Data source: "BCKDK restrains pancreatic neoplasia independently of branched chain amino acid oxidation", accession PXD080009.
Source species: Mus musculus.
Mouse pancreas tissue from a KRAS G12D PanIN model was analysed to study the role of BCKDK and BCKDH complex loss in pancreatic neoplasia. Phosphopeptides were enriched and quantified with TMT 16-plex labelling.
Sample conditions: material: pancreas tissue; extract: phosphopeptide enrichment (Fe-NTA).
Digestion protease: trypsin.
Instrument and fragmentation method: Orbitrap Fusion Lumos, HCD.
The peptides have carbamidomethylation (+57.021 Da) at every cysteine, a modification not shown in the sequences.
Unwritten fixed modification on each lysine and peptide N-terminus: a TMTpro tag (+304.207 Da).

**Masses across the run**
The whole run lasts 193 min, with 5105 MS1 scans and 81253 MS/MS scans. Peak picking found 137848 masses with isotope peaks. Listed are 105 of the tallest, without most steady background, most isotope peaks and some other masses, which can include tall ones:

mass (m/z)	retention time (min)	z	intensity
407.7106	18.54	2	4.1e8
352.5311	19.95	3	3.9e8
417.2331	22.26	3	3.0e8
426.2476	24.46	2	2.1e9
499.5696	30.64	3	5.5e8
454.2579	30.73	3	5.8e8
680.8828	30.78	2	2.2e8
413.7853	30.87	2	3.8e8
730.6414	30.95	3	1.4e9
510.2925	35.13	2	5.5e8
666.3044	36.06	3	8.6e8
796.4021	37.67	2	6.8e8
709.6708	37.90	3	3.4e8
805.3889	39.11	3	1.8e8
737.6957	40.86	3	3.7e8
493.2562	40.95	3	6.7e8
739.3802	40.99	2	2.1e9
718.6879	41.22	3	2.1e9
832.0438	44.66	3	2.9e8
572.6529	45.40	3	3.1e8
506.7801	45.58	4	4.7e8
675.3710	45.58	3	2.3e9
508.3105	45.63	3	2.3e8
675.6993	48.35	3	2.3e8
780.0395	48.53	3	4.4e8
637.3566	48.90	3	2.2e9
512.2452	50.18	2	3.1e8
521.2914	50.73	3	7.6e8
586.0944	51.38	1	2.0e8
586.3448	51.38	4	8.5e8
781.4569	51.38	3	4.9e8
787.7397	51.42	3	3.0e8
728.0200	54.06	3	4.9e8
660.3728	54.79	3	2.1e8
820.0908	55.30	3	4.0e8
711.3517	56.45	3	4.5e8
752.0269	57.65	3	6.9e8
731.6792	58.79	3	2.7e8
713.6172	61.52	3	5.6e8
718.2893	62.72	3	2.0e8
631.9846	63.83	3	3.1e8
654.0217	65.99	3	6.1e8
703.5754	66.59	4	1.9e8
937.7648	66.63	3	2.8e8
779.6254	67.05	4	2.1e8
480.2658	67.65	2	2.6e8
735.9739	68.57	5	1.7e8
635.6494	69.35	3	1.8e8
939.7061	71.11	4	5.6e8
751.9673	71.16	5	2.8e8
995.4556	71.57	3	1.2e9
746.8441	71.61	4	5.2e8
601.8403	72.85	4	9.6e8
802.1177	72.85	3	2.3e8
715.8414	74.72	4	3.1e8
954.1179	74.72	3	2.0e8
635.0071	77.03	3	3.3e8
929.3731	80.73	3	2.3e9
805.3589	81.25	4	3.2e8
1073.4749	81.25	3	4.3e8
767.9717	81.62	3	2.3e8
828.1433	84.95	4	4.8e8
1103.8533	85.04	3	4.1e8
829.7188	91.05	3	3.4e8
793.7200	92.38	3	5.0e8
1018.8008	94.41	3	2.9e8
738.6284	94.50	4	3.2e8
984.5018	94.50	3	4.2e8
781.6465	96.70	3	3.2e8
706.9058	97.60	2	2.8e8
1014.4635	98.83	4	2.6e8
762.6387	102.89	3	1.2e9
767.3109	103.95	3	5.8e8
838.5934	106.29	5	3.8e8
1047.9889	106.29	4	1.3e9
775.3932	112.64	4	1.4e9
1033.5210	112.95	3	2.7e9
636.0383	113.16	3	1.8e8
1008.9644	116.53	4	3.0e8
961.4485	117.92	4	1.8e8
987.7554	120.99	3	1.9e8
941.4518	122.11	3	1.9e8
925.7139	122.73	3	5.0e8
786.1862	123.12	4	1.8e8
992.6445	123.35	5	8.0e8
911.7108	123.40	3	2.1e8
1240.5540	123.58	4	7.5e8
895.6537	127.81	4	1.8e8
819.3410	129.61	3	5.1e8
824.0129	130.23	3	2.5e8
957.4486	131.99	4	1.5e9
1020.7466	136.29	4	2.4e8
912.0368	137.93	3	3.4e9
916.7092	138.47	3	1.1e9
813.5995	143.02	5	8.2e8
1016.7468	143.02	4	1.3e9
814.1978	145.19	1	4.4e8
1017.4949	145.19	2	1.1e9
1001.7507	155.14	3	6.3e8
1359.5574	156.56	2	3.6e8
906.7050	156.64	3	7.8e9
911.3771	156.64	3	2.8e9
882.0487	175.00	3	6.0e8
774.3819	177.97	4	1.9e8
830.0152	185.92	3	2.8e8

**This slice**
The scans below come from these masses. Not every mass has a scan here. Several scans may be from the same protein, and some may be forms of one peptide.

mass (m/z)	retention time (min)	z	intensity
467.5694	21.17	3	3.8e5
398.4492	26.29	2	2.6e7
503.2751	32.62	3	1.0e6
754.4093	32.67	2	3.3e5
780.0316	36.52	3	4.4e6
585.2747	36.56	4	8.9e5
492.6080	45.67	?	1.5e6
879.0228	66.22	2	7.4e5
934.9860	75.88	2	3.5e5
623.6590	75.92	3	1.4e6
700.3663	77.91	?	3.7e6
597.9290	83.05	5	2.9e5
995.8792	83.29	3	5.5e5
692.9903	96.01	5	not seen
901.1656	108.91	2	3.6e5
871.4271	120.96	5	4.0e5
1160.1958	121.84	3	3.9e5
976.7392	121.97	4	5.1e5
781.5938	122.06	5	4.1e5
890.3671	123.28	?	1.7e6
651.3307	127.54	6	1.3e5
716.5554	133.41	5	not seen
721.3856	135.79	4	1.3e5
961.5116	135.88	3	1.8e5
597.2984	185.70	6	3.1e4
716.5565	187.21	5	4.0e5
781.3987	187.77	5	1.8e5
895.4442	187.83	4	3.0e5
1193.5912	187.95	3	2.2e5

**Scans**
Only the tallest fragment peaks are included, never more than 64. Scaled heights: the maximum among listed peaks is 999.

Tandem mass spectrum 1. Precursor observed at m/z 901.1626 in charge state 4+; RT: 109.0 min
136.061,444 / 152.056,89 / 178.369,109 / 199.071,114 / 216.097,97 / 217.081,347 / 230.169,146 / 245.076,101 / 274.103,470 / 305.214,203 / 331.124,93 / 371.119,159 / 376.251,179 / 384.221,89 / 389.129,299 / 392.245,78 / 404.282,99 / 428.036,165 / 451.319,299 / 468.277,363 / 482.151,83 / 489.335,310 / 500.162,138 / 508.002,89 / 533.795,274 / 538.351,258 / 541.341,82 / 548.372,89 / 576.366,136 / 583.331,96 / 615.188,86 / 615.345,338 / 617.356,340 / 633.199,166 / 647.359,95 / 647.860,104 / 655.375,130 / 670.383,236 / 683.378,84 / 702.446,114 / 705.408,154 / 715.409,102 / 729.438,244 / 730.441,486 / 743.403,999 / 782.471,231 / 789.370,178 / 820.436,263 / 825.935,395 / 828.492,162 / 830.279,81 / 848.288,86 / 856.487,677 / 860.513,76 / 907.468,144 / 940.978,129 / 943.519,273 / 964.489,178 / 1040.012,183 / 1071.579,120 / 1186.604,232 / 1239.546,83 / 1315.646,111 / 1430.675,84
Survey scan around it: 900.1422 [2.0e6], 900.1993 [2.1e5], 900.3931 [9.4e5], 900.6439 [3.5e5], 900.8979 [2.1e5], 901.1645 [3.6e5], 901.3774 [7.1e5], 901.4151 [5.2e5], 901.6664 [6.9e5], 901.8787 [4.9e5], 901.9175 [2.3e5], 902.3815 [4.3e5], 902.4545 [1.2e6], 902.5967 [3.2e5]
Annotation: 305.214 cleaved tag | 376.251 b1 | 389.129 internal EDSG | 451.319 y1 | 489.335 b2 | 538.351 y2 | 548.372 a3 | 576.366 b3 | 655.375 y8^2 | 705.408 b4 | 782.471 y4 | 820.436 b5 | 825.935 y11^2 | 907.468 b6 | 940.978 y13^2 | 964.489 b7 | 1040.012 y15-H3PO4^2 | 1239.546 b9
Shortlist:
1. AISEDSGCDSVT(+79.97)DTEPEDERELPFSK (prob. 60%)
2. AISEDSGCDS(+79.97)VTDTEPEDERELPFSK (prob. 30%)
3. AISEDSGCDSVTDT(+79.97)EPEDERELPFSK (prob. 5%)
The site of the modification is ambiguous.

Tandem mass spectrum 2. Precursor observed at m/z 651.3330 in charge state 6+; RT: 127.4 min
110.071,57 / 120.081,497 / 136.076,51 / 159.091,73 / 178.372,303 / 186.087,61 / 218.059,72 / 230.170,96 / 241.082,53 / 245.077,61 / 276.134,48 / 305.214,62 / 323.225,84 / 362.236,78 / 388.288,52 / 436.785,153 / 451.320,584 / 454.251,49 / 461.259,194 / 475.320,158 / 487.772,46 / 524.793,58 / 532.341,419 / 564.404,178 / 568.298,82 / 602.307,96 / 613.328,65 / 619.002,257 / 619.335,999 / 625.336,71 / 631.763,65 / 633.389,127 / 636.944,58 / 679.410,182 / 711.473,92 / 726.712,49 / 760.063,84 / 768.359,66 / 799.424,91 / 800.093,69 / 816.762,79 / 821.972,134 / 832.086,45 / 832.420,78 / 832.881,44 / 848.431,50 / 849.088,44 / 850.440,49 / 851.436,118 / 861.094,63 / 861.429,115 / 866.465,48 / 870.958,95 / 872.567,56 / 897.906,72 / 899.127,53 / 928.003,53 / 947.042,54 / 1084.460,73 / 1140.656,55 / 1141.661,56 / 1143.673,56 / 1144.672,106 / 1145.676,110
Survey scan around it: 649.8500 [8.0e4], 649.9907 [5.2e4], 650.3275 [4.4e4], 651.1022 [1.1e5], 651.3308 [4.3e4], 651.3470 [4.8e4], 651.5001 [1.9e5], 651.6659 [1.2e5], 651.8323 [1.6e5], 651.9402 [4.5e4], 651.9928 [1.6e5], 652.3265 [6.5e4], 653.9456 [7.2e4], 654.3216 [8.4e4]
Annotation: 110.071 Imm-H | 120.081 Imm-F | 186.087 internal GAG | 305.214 cleaved tag | 362.236 b1 | 436.785 y5^2 | 475.320 b2 | 532.341 b3 | 679.410 b4 | 760.063 y17^3 | 821.972 y12-H3PO4^2 | 832.086 y19^3 | 832.420 y19^3 iso1 | 861.094 y20^3 | 861.429 y20^3 iso1 | 870.958 y12^2 | 872.567 y5 | 947.042 y14-H3PO4^2
Shortlist:
1. GIGFGQGAGCLSTDTGEHLGLQFQQS(+79.97)PKPAR (prob. 90%)

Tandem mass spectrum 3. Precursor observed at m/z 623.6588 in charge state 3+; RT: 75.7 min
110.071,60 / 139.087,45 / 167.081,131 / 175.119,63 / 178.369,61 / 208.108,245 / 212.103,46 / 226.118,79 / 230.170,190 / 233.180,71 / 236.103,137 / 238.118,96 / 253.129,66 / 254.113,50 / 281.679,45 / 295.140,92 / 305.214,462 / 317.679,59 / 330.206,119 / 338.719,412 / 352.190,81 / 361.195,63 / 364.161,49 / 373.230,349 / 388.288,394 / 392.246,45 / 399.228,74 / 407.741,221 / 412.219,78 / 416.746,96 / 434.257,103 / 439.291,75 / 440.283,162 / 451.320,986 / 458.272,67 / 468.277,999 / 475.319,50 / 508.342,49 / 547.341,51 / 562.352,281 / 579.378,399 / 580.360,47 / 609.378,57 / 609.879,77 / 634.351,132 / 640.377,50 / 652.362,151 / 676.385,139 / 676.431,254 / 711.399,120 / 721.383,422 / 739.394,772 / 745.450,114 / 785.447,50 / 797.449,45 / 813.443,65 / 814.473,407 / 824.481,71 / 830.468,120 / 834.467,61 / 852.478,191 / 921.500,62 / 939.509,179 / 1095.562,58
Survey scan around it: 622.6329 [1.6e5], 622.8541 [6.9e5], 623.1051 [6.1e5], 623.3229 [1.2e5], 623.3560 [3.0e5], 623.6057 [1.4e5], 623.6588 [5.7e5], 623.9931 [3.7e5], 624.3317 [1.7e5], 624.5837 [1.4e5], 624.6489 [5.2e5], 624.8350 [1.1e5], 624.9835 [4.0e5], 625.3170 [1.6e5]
Annotation: 226.118 internal PQ | 281.679 y2-NH3^2 | 305.214 cleaved tag | 330.206 y3-NH3^2 | 338.719 y3^2 | 373.230 y4-H3PO4^2 | 416.746 y5-H3PO4^2 | 440.283 a1 | 451.320 y1 | 468.277 b1 | 562.352 y2-NH3 | 579.378 y2 | 634.351 b3-H2O | 652.362 b3 | 676.431 y3 | 711.399 a4 | 721.383 b4-H2O | 739.394 b4 | 745.450 y4-H3PO4 | 824.481 a5 | 834.467 b5-H2O | 852.478 b5 | 921.500 b6-H2O | 939.509 b6 | 1095.562 b8-H3PO4
Shortlist:
1. YPSSISSS(+79.97)PQK (prob. 98%)

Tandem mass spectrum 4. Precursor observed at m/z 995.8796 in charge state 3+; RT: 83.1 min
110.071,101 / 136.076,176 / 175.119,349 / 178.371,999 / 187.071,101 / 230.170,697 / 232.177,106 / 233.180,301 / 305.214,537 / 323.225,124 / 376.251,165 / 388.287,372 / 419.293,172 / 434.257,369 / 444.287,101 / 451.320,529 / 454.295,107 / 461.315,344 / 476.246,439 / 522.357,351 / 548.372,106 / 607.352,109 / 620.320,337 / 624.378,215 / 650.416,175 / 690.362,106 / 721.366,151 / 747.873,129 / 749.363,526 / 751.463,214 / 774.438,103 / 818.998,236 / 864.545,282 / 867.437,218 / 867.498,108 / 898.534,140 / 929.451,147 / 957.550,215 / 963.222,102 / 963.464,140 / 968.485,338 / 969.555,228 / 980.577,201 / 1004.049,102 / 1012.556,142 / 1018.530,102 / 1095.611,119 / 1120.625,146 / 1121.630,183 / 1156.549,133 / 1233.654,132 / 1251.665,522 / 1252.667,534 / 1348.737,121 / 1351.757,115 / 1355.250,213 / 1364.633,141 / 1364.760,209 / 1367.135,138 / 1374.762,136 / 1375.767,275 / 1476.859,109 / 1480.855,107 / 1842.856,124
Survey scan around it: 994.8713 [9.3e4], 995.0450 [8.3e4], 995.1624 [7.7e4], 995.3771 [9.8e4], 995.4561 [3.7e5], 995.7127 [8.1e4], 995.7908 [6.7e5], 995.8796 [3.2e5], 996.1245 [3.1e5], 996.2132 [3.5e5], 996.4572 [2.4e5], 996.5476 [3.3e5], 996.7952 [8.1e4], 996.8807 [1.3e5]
Annotation: 136.076 Imm-Y | 305.214 cleaved tag | 451.320 y1 | 461.315 b1 | 522.357 y2 | 607.352 b2-NH3 | 624.378 b2 | 650.416 y3 | 751.463 y4 | 818.998 y9^2 | 864.545 y5 | 963.222 parent-H3PO4^3 | 1012.556 b13-H3PO4^2 | 1095.611 b7 | 1251.665 b9-H3PO4 | 1252.667 b9-H3PO4 iso1
Shortlist:
1. RYPSSISSS(+79.97)PQKDLTQAK (prob. 80%)
2. RYPSSISS(+79.97)SPQKDLTQAK (prob. 15%)
The site of the modification is ambiguous.

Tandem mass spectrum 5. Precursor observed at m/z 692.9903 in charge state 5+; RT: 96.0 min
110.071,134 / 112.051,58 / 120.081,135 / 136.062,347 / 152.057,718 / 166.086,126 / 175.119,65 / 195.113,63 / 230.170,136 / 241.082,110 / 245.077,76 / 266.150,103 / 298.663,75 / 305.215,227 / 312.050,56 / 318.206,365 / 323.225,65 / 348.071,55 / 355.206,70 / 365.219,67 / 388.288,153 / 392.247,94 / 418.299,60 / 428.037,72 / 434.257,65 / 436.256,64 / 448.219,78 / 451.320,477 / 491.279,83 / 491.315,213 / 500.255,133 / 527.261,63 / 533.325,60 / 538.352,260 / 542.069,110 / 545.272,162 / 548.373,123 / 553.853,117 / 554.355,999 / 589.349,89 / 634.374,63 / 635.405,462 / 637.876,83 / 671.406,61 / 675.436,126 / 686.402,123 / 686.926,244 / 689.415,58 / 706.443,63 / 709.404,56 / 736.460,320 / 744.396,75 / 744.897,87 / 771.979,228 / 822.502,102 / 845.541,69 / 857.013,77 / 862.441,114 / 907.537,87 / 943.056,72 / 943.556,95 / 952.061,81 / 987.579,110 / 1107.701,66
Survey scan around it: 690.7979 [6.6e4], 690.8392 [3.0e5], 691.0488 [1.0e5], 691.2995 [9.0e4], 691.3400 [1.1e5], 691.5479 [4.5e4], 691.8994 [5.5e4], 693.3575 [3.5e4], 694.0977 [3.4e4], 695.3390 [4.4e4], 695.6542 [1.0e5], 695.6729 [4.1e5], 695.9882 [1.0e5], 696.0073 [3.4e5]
Annotation: 195.113 internal PP | 266.150 internal PPA | 305.215 cleaved tag | 318.206 y3^2 | 365.219 internal PPAV | 418.299 b1 | 436.256 internal PPAVA | 451.320 y1 | 538.352 y2 | 554.355 b4^2 | 635.405 y3 | 686.926 b7^2 | 736.460 b8^2 | 744.396 y11^2 | 744.897 y11^2 iso1 | 771.979 b9^2 | 822.502 b10^2 | 845.541 y5 | 857.013 b11-H2O^2 | 907.537 b12-H2O^2 | 943.056 b13-H2O^2 | 943.556 b13-NH3^2 | 952.061 b13^2 | 987.579 b14^2 | 1107.701 b4
Shortlist:
1. LQEKPPAVATSTAAPPPPSS(+79.97)PLPSK (prob. 75%)
2. LQEKPPAVATSTAAPPPPS(+79.97)SPLPSK (prob. 15%)
3. LQEKPPAVATS(+79.97)TAAPPPPSSPLPSK (prob. 10%)
The site of the modification is ambiguous.

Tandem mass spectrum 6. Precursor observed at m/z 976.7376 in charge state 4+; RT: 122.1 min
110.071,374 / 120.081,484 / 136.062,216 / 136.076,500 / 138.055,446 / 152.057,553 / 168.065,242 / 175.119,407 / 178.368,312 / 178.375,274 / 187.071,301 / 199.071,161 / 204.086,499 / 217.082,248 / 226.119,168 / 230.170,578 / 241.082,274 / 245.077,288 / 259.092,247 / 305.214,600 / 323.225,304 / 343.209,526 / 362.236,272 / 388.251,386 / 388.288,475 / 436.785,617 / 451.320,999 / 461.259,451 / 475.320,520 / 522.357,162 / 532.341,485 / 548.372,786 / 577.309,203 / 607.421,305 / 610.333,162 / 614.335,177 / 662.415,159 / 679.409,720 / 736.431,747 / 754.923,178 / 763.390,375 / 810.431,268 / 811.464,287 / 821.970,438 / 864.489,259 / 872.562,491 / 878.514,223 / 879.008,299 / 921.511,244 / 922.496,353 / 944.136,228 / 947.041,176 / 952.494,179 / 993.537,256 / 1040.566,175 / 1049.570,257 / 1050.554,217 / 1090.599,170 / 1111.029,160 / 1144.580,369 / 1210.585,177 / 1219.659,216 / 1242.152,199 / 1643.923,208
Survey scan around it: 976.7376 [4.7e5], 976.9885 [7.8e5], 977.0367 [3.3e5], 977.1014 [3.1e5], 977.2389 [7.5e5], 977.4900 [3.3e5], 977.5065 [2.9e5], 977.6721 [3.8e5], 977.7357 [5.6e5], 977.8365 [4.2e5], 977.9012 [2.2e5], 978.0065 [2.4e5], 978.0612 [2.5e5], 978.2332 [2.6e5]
Relative to scan 2, this peptide measures about 0.97 Da heavier. Recurring here: scan 2's b1, b2, b3, b4, y5 and y5^2.
Annotation: 110.071 Imm-H | 120.081 Imm-F | 175.119 y1 | 305.214 cleaved tag | 343.209 y3 | 362.236 b1 | 436.785 y5^2 | 475.320 b2 | 532.341 b3 | 679.409 b4 | 736.431 b5 | 821.970 y12-H3PO4^2 | 872.562 y5 | 878.514 y13-H3PO4^2 | 879.008 y13-H3PO4^2 iso1 | 922.496 b7 | 947.041 y14-H3PO4^2 | 993.537 b8 | 1050.554 b9 | 1090.599 y17-H3PO4^2 | 1111.029 b20^2 | 1210.585 b10 | 1242.152 y20-H3PO4^2
Shortlist:
1. GIGFGQ(+0.98)GAGCLSTDTGEHLGLQFQQS(+79.97)PKPAR (prob. 85%)

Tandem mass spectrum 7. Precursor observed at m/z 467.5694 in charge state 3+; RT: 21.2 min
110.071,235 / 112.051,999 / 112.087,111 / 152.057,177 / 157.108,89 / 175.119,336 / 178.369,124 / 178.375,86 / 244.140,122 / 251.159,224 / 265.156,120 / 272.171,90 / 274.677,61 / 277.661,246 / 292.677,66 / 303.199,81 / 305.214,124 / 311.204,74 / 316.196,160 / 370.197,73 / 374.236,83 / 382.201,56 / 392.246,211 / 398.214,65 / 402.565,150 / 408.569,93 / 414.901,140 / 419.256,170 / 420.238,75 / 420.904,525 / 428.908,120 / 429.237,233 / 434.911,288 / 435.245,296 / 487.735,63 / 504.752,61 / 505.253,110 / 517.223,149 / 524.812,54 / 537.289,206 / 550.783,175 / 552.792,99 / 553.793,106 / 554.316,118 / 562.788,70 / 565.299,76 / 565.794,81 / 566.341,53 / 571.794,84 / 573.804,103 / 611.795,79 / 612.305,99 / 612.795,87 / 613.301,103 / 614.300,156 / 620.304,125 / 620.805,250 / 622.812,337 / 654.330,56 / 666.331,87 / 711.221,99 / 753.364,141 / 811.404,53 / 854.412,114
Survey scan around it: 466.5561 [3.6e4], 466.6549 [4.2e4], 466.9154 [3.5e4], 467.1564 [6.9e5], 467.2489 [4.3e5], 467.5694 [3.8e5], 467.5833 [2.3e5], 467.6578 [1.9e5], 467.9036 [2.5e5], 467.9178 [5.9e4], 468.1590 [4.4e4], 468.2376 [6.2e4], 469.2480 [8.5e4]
Annotation: no ion series assigned
Shortlist: no confident match

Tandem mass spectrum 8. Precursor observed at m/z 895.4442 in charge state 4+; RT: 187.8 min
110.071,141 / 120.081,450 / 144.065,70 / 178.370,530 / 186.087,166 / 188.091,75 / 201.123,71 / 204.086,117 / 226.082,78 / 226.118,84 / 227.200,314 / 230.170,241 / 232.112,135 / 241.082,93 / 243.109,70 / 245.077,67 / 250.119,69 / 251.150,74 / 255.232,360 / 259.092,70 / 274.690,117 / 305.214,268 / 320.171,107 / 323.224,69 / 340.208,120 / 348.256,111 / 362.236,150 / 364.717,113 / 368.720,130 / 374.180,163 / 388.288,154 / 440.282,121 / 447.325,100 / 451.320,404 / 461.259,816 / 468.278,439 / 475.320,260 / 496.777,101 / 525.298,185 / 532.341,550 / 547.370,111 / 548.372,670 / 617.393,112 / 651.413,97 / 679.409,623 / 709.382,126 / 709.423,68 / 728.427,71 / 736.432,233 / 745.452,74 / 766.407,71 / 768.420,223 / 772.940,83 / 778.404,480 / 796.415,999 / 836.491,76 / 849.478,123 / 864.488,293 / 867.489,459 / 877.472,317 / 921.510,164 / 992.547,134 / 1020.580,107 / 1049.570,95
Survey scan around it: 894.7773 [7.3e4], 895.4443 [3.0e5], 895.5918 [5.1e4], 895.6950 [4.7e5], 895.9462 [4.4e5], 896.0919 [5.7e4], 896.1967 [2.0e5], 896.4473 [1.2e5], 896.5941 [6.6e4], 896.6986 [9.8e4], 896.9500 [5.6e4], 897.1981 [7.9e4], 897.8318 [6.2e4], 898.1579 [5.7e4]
Against scan 2, the neutral mass is about 324.21 Da lighter. Recurring here: scan 2's b1, b2, b3 and b4. Shifted by that mass, divided by the ion's charge: scan 2's y5 to 548.372 (y2 here), y5^2 to 274.690 (y2^2 here).
Annotation: 110.071 Imm-H | 120.081 Imm-F | 186.087 internal GAG | 243.109 internal GQG | 274.690 y2^2 | 305.214 cleaved tag | 362.236 b1 | 447.325 a2 | 451.320 y1 | 475.320 b2 | 532.341 b3 | 548.372 y2 | 617.393 y3-H3PO4 | 651.413 a4 | 679.409 b4 | 736.432 b5 | 745.452 y4-H3PO4 | 836.491 a6 | 864.488 b6 | 921.510 b7 | 992.547 b8 | 1020.580 y6-H3PO4 | 1049.570 b9
Shortlist:
1. GIGFGQGAGCLSTDTGEHLGLQFQQS(+79.97)PK (prob. 99%)

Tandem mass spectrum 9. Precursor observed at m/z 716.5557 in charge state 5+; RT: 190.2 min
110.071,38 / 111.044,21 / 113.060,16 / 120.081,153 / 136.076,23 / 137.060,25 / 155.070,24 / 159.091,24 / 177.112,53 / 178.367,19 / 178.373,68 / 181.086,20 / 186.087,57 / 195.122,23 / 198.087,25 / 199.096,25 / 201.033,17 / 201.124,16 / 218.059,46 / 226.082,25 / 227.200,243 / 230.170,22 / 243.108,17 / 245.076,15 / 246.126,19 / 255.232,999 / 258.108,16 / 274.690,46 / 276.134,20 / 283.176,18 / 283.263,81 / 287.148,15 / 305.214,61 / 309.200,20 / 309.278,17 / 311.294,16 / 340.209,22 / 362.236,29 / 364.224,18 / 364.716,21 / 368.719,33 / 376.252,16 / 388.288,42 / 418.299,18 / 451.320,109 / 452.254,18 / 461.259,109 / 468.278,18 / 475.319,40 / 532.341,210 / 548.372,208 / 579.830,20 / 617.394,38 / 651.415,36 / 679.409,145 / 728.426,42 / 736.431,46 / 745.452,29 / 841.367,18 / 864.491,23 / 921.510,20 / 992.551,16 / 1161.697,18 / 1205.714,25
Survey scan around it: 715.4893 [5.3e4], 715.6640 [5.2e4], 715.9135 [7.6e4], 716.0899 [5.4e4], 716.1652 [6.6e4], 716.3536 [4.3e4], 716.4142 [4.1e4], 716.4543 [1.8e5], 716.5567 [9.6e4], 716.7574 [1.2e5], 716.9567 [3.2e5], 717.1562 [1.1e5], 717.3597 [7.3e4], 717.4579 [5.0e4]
Same neutral mass as scan 8, in a different charge state, but 2 min later. Shared peaks include scan 8's b4, b5, b6, b7, b8, y1, y2 and y2^2.
Annotation: 110.071 Imm-H | 120.081 Imm-F | 186.087 internal GAG | 243.108 internal GQG | 274.690 y2^2 | 305.214 cleaved tag | 309.200 y3-H3PO4^2 | 362.236 b1 | 451.320 y1 | 475.319 b2 | 532.341 b3 | 548.372 y2 | 617.394 y3-H3PO4 | 651.415 a4 | 679.409 b4 | 736.431 b5 | 745.452 y4-H3PO4 | 864.491 b6 | 921.510 b7 | 992.551 b8
Shortlist:
1. GIGFGQGAGCLSTDTGEHLGLQFQQS(+79.97)PK (prob. 90%)

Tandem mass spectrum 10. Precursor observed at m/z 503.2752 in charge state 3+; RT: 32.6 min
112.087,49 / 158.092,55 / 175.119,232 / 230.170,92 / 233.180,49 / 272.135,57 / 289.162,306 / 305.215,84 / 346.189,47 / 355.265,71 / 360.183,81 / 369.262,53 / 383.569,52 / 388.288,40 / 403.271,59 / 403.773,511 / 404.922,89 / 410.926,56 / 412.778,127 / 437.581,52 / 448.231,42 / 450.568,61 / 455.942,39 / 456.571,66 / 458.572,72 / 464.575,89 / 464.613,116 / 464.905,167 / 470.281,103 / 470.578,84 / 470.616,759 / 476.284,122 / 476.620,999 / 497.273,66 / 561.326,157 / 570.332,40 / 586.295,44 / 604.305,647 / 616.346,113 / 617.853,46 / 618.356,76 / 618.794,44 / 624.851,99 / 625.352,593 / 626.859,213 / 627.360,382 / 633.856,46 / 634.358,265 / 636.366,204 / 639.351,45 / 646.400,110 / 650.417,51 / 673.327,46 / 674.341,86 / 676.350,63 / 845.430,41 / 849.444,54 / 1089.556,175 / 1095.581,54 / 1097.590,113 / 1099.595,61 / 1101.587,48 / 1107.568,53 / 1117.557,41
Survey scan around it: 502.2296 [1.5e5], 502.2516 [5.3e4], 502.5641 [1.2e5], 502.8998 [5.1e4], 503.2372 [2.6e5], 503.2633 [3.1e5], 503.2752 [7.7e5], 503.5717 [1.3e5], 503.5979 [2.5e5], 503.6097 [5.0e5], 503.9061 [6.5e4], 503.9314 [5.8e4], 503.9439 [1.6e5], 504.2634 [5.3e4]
Annotation: 112.087 Imm-R-NH3 | 158.092 y1-NH3 | 175.119 y1 | 305.215 cleaved tag | 369.262 b1^2 | 403.773 b2-H3PO4^2 | 470.616 parent-H3PO4^3 | 497.273 parent-H2O^3 | 586.295 y6-H2O | 604.305 y6 | 618.356 b7-H3PO4^2 | 673.327 y7-H3PO4
Shortlist:
1. KS(+79.97)PGSTSR (prob. 90%)

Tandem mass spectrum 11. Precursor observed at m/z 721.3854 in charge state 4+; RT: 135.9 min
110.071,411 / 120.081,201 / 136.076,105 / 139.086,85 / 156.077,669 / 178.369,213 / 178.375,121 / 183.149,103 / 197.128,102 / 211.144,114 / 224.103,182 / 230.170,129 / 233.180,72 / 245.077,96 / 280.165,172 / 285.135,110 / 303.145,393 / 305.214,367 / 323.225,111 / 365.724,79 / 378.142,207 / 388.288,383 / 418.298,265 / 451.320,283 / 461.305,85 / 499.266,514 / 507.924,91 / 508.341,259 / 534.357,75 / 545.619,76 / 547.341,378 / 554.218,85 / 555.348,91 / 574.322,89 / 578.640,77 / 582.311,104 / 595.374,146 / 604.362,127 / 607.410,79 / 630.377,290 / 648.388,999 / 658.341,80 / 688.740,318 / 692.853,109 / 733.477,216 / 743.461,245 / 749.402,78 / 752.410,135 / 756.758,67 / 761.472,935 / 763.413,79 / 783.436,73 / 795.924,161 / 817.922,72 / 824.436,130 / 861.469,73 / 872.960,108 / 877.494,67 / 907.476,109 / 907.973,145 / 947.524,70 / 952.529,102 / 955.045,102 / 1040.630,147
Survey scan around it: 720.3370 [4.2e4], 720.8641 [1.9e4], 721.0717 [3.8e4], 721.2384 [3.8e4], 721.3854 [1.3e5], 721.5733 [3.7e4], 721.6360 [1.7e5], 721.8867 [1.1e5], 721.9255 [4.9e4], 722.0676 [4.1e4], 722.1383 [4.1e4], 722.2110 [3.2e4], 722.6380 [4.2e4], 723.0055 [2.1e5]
Annotation: 110.071 Imm-H | 120.081 Imm-F | 156.077 y1 | 183.149 internal LP-CO | 197.128 internal PV | 211.144 internal LP | 285.135 y2-H2O | 303.145 y2 | 305.214 cleaved tag | 378.142 internal PLS(+79.97) | 418.298 b1 | 499.266 y4 | 534.357 internal TK | 547.341 b2 | 574.322 y7^2 | 582.311 y14^3 | 630.377 b3-H2O | 648.388 b3 | 733.477 a4 | 743.461 b4-H2O | 752.410 y11^2 | 761.472 b4 | 795.924 y12^2 | 824.436 y13^2 | 872.960 y14^2 | 907.476 y15-H3PO4^2 | 907.973 y15-H3PO4^2 iso1 | 1040.630 b7-H3PO4
Shortlist:
1. LETLPLS(+79.97)PGSGADLDTKPVFH (prob. 99%)

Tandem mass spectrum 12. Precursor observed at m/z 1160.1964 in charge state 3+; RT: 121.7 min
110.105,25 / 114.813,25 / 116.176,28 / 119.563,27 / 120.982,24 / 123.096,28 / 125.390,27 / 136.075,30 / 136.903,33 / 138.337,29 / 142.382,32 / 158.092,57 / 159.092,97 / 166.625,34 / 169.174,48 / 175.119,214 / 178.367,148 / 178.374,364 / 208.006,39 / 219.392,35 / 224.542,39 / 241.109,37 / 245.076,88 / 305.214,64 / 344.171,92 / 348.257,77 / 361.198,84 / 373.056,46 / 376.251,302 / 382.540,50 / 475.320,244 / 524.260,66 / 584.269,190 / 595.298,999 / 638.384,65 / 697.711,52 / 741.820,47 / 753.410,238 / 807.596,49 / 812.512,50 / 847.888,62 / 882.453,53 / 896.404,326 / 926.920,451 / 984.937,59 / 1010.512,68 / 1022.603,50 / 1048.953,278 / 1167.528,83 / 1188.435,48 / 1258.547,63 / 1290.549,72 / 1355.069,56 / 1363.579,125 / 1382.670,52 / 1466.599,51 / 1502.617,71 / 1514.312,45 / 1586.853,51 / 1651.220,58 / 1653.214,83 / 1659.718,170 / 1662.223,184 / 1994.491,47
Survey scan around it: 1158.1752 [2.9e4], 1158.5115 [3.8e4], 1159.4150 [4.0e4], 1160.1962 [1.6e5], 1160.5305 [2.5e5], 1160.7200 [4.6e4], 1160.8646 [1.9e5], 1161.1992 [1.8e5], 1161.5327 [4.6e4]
Annotation: 136.075 Imm-Y | 158.092 y1-NH3 | 159.092 Imm-W | 175.119 y1 | 245.076 internal DE | 305.214 cleaved tag | 344.171 y2-NH3 | 348.257 a1 | 361.198 y2 | 376.251 b1 | 475.320 b2 | 524.260 y3 | 584.269 y8^2 | 595.298 y4 | 638.384 b3 | 753.410 b4 | 847.888 y13^2 | 882.453 b5 | 896.404 y6 | 926.920 y15^2 | 1010.512 b6 | 1048.953 y17^2 | 1167.528 y8 | 1290.549 y22-NH3^2 | 1355.069 y23-NH3^2 | 1363.579 y23^2 | 1382.670 b10
Shortlist:
1. AVYDEQGTVDEDSAGLNQDRDWDAYWR (prob. 99%)

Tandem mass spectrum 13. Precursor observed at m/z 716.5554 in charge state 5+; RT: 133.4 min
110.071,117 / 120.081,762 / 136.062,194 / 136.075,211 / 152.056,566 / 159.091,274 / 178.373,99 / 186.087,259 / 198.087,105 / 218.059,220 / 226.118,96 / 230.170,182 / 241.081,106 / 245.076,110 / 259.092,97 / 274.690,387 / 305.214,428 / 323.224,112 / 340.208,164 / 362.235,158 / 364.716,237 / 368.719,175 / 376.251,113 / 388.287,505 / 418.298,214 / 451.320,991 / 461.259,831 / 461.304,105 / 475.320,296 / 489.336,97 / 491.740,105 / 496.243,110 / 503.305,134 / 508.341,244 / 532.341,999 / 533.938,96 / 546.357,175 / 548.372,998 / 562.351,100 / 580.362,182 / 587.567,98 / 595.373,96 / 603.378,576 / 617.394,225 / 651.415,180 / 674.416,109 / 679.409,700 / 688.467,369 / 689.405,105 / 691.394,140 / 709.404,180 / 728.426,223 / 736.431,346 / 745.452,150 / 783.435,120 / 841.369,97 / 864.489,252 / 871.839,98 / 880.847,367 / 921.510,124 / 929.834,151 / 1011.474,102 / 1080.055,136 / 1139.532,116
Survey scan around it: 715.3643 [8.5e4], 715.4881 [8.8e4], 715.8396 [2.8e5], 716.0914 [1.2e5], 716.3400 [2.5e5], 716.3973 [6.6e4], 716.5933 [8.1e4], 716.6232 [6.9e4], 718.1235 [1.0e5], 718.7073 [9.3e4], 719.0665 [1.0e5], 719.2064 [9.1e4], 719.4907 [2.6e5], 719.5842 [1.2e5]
Same precursor as scan 9, but 57 min earlier. Shared peaks include scan 9's b3, b4, b5, b6, b7, y1, y2 and y2^2.
Annotation: 110.071 Imm-H | 120.081 Imm-F | 186.087 internal GQ | 218.059 internal GC | 274.690 y2^2 | 305.214 cleaved tag | 362.235 b1 | 451.320 y1 | 475.320 b2 | 532.341 b3 | 548.372 y2 | 617.394 y3-H3PO4 | 651.415 a4 | 679.409 b4 | 736.431 b5 | 745.452 y4-H3PO4 | 864.489 b6 | 921.510 b7 | 1080.055 y17-H3PO4^2
Shortlist:
1. GIGFGQGAGCLSTDTGEHLGLQFQQS(+79.97)PK (prob. 90%)

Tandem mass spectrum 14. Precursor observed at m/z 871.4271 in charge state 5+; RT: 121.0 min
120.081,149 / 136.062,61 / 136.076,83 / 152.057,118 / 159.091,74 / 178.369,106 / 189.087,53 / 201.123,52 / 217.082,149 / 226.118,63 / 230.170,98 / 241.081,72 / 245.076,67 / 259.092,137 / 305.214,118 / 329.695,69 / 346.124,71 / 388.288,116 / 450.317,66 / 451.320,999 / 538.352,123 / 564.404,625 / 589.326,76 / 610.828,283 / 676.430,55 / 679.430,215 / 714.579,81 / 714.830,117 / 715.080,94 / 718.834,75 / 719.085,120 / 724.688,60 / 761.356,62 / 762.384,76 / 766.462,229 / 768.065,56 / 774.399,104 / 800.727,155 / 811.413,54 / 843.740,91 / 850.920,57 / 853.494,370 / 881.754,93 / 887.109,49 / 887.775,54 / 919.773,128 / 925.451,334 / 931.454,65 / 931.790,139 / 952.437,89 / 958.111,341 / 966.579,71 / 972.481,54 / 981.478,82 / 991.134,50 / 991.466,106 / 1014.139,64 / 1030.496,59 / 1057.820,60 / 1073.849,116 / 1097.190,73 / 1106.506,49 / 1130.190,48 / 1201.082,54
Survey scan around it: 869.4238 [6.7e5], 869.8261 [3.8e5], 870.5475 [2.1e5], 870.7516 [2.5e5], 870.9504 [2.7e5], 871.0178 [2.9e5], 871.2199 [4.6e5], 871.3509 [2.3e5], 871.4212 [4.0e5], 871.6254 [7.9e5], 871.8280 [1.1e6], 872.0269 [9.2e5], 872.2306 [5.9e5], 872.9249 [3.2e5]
Annotation: 120.081 Imm-F | 136.076 Imm-Y | 189.087 internal SE-CO | 201.123 internal LS | 217.082 internal SE | 226.118 internal PQ | 241.081 internal EE-H2O | 245.076 internal DE | 259.092 internal EE | 305.214 cleaved tag | 346.124 internal SEE | 451.320 y1 | 564.404 y2 | 610.828 b8-H3PO4^2 | 679.430 y3 | 724.688 b15^3 | 762.384 b16^3 | 766.462 y4 | 800.727 b17^3 | 843.740 b18^3 | 853.494 y5 | 881.754 b19^3 | 919.773 b20^3 | 958.111 b21^3 | 966.579 y6 | 972.481 b13^2 | 991.134 b22^3 | 991.466 b22^3 iso1
Shortlist:
1. LYHGGYRS(+79.97)PQRPFPMIDENNDVSEEALSSDIK (prob. 95%)

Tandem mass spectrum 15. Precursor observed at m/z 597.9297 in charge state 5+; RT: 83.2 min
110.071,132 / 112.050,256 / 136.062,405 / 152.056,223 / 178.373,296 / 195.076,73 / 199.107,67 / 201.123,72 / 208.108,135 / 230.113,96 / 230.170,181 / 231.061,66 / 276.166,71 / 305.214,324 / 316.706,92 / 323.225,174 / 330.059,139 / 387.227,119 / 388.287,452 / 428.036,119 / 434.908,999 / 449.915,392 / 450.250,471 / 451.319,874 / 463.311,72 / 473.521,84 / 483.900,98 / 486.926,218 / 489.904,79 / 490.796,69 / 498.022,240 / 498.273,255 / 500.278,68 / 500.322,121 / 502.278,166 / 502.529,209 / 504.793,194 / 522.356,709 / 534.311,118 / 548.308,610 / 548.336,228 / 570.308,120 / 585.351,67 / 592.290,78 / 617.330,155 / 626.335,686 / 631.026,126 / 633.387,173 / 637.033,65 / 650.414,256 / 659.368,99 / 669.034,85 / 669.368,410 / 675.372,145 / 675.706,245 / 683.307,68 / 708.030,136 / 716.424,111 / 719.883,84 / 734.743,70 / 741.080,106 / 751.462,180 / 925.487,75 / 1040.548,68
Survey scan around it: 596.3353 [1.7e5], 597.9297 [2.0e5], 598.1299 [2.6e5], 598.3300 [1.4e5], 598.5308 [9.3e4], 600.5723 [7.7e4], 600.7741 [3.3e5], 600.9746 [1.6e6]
Annotation: 305.214 cleaved tag | 451.319 y1 | 504.793 b6^2 | 522.356 y2 | 548.308 b7^2 | 626.335 b9-H3PO4^2 | 633.387 y3-NH3 | 650.414 y3 | 708.030 b13^3 | 751.462 y4
Shortlist:
1. RYPSSISSS(+79.97)PQKDLTQAK (prob. 80%)
2. RYPSSISS(+79.97)SPQKDLTQAK (prob. 10%)
The site of the modification is ambiguous.

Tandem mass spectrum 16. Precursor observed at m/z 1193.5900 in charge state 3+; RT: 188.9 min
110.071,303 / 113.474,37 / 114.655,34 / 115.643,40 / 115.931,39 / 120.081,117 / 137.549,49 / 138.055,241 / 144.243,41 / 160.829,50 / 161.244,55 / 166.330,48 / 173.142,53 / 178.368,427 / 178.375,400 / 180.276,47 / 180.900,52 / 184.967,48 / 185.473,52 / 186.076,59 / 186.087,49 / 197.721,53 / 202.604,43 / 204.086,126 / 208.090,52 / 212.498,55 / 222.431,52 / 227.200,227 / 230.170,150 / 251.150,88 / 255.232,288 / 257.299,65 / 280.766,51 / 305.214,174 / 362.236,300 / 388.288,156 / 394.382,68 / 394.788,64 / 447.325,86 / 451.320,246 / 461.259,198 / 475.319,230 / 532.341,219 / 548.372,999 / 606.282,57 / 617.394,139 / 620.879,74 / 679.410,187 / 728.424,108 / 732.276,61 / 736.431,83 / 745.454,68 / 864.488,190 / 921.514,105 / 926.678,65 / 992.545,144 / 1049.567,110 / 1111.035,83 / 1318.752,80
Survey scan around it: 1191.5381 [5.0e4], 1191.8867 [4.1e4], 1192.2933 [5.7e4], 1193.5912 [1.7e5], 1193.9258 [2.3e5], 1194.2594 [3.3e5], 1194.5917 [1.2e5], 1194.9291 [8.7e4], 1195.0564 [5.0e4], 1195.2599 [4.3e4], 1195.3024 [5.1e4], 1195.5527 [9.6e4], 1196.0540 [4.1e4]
The same neutral mass as scan 8, in a different charge state. Shared peaks include that scan's b4, b5, b6, b7, b8, b9, y1 and y2.
Annotation: 110.071 Imm-H | 120.081 Imm-F | 186.087 internal GQ | 251.150 internal HL | 305.214 cleaved tag | 362.236 b1 | 447.325 a2 | 451.320 y1 | 475.319 b2 | 532.341 b3 | 548.372 y2 | 617.394 y3-H3PO4 | 679.410 b4 | 736.431 b5 | 745.454 y4-H3PO4 | 864.488 b6 | 921.514 b7 | 992.545 b8 | 1049.567 b9 | 1318.752 y9-H3PO4
Shortlist:
1. GIGFGQGAGCLSTDTGEHLGLQFQQS(+79.97)PK (prob. 99%)

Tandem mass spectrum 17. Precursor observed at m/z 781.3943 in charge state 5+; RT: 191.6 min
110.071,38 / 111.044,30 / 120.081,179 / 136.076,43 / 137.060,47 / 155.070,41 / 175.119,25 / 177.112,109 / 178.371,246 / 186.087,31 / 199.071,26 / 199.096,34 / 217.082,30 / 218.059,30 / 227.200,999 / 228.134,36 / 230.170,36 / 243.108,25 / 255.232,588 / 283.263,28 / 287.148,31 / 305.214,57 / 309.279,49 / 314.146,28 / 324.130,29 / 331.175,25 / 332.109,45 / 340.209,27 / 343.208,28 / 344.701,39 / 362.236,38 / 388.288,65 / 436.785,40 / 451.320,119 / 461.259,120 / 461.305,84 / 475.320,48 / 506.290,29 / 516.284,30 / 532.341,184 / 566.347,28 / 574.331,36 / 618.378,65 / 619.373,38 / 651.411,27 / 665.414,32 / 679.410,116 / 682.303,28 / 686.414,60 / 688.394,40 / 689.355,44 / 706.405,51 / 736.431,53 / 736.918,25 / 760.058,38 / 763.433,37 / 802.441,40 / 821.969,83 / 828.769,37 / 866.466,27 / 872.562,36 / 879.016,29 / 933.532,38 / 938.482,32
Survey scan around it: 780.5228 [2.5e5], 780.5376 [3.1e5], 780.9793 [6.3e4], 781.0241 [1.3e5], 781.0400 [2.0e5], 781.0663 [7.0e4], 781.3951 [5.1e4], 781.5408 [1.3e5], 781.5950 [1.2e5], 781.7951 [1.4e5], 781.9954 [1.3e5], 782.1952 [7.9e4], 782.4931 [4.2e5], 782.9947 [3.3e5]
The same neutral mass as scan 2, in a different charge state, but 64 min later. The peaks in common include scan 2's b1, b2, b3, b4, y5, y5^2 and y17^3.
Annotation: 110.071 Imm-H | 120.081 Imm-F | 175.119 y1 | 305.214 cleaved tag | 343.208 y3 | 362.236 b1 | 436.785 y5^2 | 475.320 b2 | 532.341 b3 | 651.411 a4 | 679.410 b4 | 736.431 b5 | 736.918 y10-H3PO4^2 | 760.058 y17^3 | 821.969 y12-H3PO4^2 | 872.562 y5
Shortlist:
1. GIGFGQGAGCLSTDTGEHLGLQFQQS(+79.97)PKPAR (prob. 90%)

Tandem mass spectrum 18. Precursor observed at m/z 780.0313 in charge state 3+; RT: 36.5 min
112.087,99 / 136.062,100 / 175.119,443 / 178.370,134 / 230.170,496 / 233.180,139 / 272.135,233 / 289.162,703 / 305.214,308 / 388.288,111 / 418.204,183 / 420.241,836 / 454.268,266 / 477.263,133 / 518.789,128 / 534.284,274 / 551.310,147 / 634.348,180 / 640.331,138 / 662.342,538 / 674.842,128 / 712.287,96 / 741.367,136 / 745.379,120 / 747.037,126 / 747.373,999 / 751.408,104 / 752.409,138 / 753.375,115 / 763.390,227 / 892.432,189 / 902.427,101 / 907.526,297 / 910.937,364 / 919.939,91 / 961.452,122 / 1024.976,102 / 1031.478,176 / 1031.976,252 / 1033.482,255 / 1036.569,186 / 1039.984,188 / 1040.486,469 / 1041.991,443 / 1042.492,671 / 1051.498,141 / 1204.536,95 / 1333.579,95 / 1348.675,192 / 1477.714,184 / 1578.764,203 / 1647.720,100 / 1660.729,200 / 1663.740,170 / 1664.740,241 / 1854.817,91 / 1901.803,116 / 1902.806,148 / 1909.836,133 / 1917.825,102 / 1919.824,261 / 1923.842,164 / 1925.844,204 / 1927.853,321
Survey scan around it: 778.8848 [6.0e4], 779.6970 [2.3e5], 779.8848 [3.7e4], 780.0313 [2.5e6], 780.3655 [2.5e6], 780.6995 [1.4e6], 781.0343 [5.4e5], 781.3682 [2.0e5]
Annotation: 112.087 Imm-R-NH3 | 175.119 y1 | 272.135 y2-NH3 | 289.162 y2 | 305.214 cleaved tag | 418.204 y3 | 420.241 b1 | 454.268 y5^2 | 477.263 b2 | 518.789 y6^2 | 534.284 b3 | 634.348 a4 | 640.331 y8^2 | 662.342 b4 | 674.842 y9-H3PO4^2 | 745.379 b5-H2O | 747.373 parent-H3PO4^3 | 763.390 b5 | 892.432 b6 | 907.526 y5 | 910.937 y14-H3PO4^2 | 961.452 b7-H3PO4 | 1036.569 y6 | 1204.536 b9-H3PO4 | 1333.579 b10-H3PO4 | 1348.675 y9-H3PO4 | 1477.714 y10-H3PO4 | 1578.764 y11-H3PO4 | 1901.803 y14-NH3 | 1902.806 y14-NH3 iso1
Shortlist:
1. DGGQTES(+79.97)NEEGKENR (prob. 99%)

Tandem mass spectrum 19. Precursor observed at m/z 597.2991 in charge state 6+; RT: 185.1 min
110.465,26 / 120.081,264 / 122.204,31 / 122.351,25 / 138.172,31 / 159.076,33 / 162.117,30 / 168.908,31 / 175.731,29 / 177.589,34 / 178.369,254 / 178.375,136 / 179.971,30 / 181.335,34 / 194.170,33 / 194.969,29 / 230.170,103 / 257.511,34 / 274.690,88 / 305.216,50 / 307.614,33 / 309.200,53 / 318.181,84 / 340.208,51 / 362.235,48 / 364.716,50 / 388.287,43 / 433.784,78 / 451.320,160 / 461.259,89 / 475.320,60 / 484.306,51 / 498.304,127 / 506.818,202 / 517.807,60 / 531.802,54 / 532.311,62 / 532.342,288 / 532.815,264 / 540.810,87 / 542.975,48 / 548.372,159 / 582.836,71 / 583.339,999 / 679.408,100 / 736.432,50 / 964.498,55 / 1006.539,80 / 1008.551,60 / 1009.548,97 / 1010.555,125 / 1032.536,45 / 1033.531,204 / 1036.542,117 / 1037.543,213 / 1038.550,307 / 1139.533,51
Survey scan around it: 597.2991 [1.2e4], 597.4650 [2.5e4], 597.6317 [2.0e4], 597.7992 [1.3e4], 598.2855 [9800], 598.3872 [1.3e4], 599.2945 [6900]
Same neutral mass as scan 16, in a different charge state, but 4 min earlier. Recurring here: scan 16's b1, b2, b3, b4, b5, y1 and y2.
Annotation: 120.081 Imm-F | 274.690 y2^2 | 305.216 cleaved tag | 309.200 y3-H3PO4^2 | 318.181 internal IGF | 362.235 b1 | 451.320 y1 | 475.320 b2 | 532.342 b3 | 548.372 y2 | 679.408 b4 | 736.432 b5 | 1032.536 b9-NH3 | 1036.542 y16-H3PO4^2
Shortlist:
1. GIGFGQGAGCLSTDTGEHLGLQFQQS(+79.97)PK (prob. 90%)

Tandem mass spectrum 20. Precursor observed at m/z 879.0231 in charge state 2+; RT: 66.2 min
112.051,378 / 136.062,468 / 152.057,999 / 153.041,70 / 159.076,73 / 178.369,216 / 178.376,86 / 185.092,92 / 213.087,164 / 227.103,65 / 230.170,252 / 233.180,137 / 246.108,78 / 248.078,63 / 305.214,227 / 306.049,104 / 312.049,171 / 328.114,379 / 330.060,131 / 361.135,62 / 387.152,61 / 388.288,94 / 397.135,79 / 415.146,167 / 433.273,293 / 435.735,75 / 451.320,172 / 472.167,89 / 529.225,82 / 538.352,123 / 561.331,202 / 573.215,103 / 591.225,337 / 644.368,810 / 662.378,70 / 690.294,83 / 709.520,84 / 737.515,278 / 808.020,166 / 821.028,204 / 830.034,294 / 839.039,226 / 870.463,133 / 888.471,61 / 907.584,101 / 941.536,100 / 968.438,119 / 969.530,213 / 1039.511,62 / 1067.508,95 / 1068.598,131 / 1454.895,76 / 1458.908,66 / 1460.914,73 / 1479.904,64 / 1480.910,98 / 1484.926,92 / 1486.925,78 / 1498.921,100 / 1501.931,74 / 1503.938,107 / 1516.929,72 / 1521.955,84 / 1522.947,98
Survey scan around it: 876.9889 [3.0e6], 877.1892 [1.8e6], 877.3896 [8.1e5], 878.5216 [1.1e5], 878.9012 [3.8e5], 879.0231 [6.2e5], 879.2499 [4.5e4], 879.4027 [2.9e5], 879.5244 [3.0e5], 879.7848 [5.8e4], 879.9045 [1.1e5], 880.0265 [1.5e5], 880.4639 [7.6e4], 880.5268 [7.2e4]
Annotation: 305.214 cleaved tag | 451.320 y1 | 538.352 y2 | 709.520 a1 | 737.515 b1 | 830.034 parent-H3PO4^2 | 907.584 b3-H3PO4
Shortlist:
1. KTS(+79.97)LTSK (prob. 35%)
2. KT(+79.97)SLTSK (prob. 15%)
3. KTSLT(+79.97)SK (prob. 15%)
The site of the modification is ambiguous.

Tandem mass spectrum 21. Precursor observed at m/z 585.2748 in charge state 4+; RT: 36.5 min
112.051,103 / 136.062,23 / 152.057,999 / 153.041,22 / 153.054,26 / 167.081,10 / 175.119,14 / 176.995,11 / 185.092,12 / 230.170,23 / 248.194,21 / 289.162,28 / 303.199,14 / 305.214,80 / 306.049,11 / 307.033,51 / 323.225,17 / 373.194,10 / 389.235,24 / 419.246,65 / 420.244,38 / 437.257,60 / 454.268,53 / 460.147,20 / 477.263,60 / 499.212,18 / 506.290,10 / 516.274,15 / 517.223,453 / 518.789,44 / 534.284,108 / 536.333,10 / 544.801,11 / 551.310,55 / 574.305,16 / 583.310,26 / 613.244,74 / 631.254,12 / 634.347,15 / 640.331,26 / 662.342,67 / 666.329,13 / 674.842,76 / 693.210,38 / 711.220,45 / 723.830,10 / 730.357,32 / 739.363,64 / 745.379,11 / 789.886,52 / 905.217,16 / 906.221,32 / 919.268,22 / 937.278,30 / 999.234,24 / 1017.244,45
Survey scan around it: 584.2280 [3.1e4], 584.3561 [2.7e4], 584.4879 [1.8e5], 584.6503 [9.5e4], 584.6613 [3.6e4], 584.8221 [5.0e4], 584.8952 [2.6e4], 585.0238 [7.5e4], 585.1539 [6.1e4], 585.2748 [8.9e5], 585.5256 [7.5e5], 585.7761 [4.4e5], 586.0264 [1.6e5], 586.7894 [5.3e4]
The same neutral mass as scan 18, in a different charge state and at about the same time. Shared peaks include scan 18's b2, b3, b4, y1, y2, y5^2, y6^2 and y8^2.
Annotation: 175.119 y1 | 289.162 y2 | 305.214 cleaved tag | 420.244 b1 | 454.268 y5^2 | 477.263 b2 | 506.290 a3 | 516.274 b3-H2O | 518.789 y6^2 | 534.284 b3 | 574.305 y7-H2O^2 | 583.310 y7^2 | 634.347 a4 | 640.331 y8^2 | 662.342 b4 | 674.842 y9-H3PO4^2 | 723.830 y9^2 | 739.363 y10-H3PO4^2 | 745.379 b5-H2O | 789.886 y11-H3PO4^2
Shortlist:
1. DGGQTES(+79.97)NEEGKENR (prob. 98%)

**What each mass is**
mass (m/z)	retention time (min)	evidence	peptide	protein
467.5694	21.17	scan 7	not assigned	-
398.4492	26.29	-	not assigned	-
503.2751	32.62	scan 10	KS(+79.97)PGSTSR	Cdk12 (or a close relative)
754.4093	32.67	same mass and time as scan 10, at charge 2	KS(+79.97)PGSTSR	Cdk12 (or a close relative)
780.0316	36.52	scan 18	DGGQTES(+79.97)NEEGKENR	Ubap2l
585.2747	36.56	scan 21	DGGQTES(+79.97)NEEGKENR	Ubap2l
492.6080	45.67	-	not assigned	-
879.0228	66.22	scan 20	KTS(+79.97)LTSK (only a guess)	Ubap2l, if the peptide is right
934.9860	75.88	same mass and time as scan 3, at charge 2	YPSSISSS(+79.97)PQK	Ubap2l
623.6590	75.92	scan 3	YPSSISSS(+79.97)PQK	Ubap2l
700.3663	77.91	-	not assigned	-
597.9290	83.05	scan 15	RYPSSISSS(+79.97)PQKDLTQAK (site uncertain)	Ubap2l
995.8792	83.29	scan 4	RYPSSISSS(+79.97)PQKDLTQAK (site uncertain)	Ubap2l
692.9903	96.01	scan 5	LQEKPPAVATSTAAPPPPSS(+79.97)PLPSK (site uncertain)	Ubap2l
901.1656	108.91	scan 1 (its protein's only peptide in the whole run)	AISEDSGCDSVT(+79.97)DTEPEDERELPFSK (site uncertain)	Pik3ap1 (rests on one peptide)
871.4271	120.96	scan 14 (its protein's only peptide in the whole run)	LYHGGYRS(+79.97)PQRPFPMIDENNDVSEEALSSDIK	Swi5 (or a close relative) (rests on one peptide)
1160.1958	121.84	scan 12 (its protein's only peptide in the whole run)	AVYDEQGTVDEDSAGLNQDRDWDAYWR	Dnajc9 (rests on one peptide)
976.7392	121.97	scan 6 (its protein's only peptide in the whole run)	GIGFGQ(+0.98)GAGCLSTDTGEHLGLQFQQS(+79.97)PKPAR	Csrp3 (rests on one peptide)
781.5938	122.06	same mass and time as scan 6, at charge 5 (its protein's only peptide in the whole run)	GIGFGQ(+0.98)GAGCLSTDTGEHLGLQFQQS(+79.97)PKPAR	Csrp3 (rests on one peptide)
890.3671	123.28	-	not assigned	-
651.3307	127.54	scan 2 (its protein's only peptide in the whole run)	GIGFGQGAGCLSTDTGEHLGLQFQQS(+79.97)PKPAR	Csrp3 (rests on one peptide)
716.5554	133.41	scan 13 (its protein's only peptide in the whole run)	GIGFGQGAGCLSTDTGEHLGLQFQQS(+79.97)PK	Csrp3 (rests on one peptide)
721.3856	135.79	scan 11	LETLPLS(+79.97)PGSGADLDTKPVFH	Hnf1b
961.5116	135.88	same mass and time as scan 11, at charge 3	LETLPLS(+79.97)PGSGADLDTKPVFH	Hnf1b
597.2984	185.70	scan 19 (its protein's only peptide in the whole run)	GIGFGQGAGCLSTDTGEHLGLQFQQS(+79.97)PK	Csrp3 (rests on one peptide)
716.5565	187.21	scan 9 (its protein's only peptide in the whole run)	GIGFGQGAGCLSTDTGEHLGLQFQQS(+79.97)PK	Csrp3 (rests on one peptide)
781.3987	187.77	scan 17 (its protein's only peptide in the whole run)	GIGFGQGAGCLSTDTGEHLGLQFQQS(+79.97)PKPAR	Csrp3 (rests on one peptide)
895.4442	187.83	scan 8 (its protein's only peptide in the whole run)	GIGFGQGAGCLSTDTGEHLGLQFQQS(+79.97)PK	Csrp3 (rests on one peptide)
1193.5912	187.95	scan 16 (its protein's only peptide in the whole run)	GIGFGQGAGCLSTDTGEHLGLQFQQS(+79.97)PK	Csrp3 (rests on one peptide)

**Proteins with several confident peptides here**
- Scans 2, 6, 8, 9, 13, 16, 17 and 19: 2 peptides of Cysteine and glycine-rich protein 3 (Csrp3, P50462). These scans cover residues 70-100 of its 194 residues.
- Scans 3, 4, 5, 15, 18 and 21: 4 peptides of Ubiquitin-associated protein 2-like (Ubap2l, Q80X50). These scans cover residues 110-124, 455-479 and 621-638 of its 1107 residues. Scan 20 may belong here too.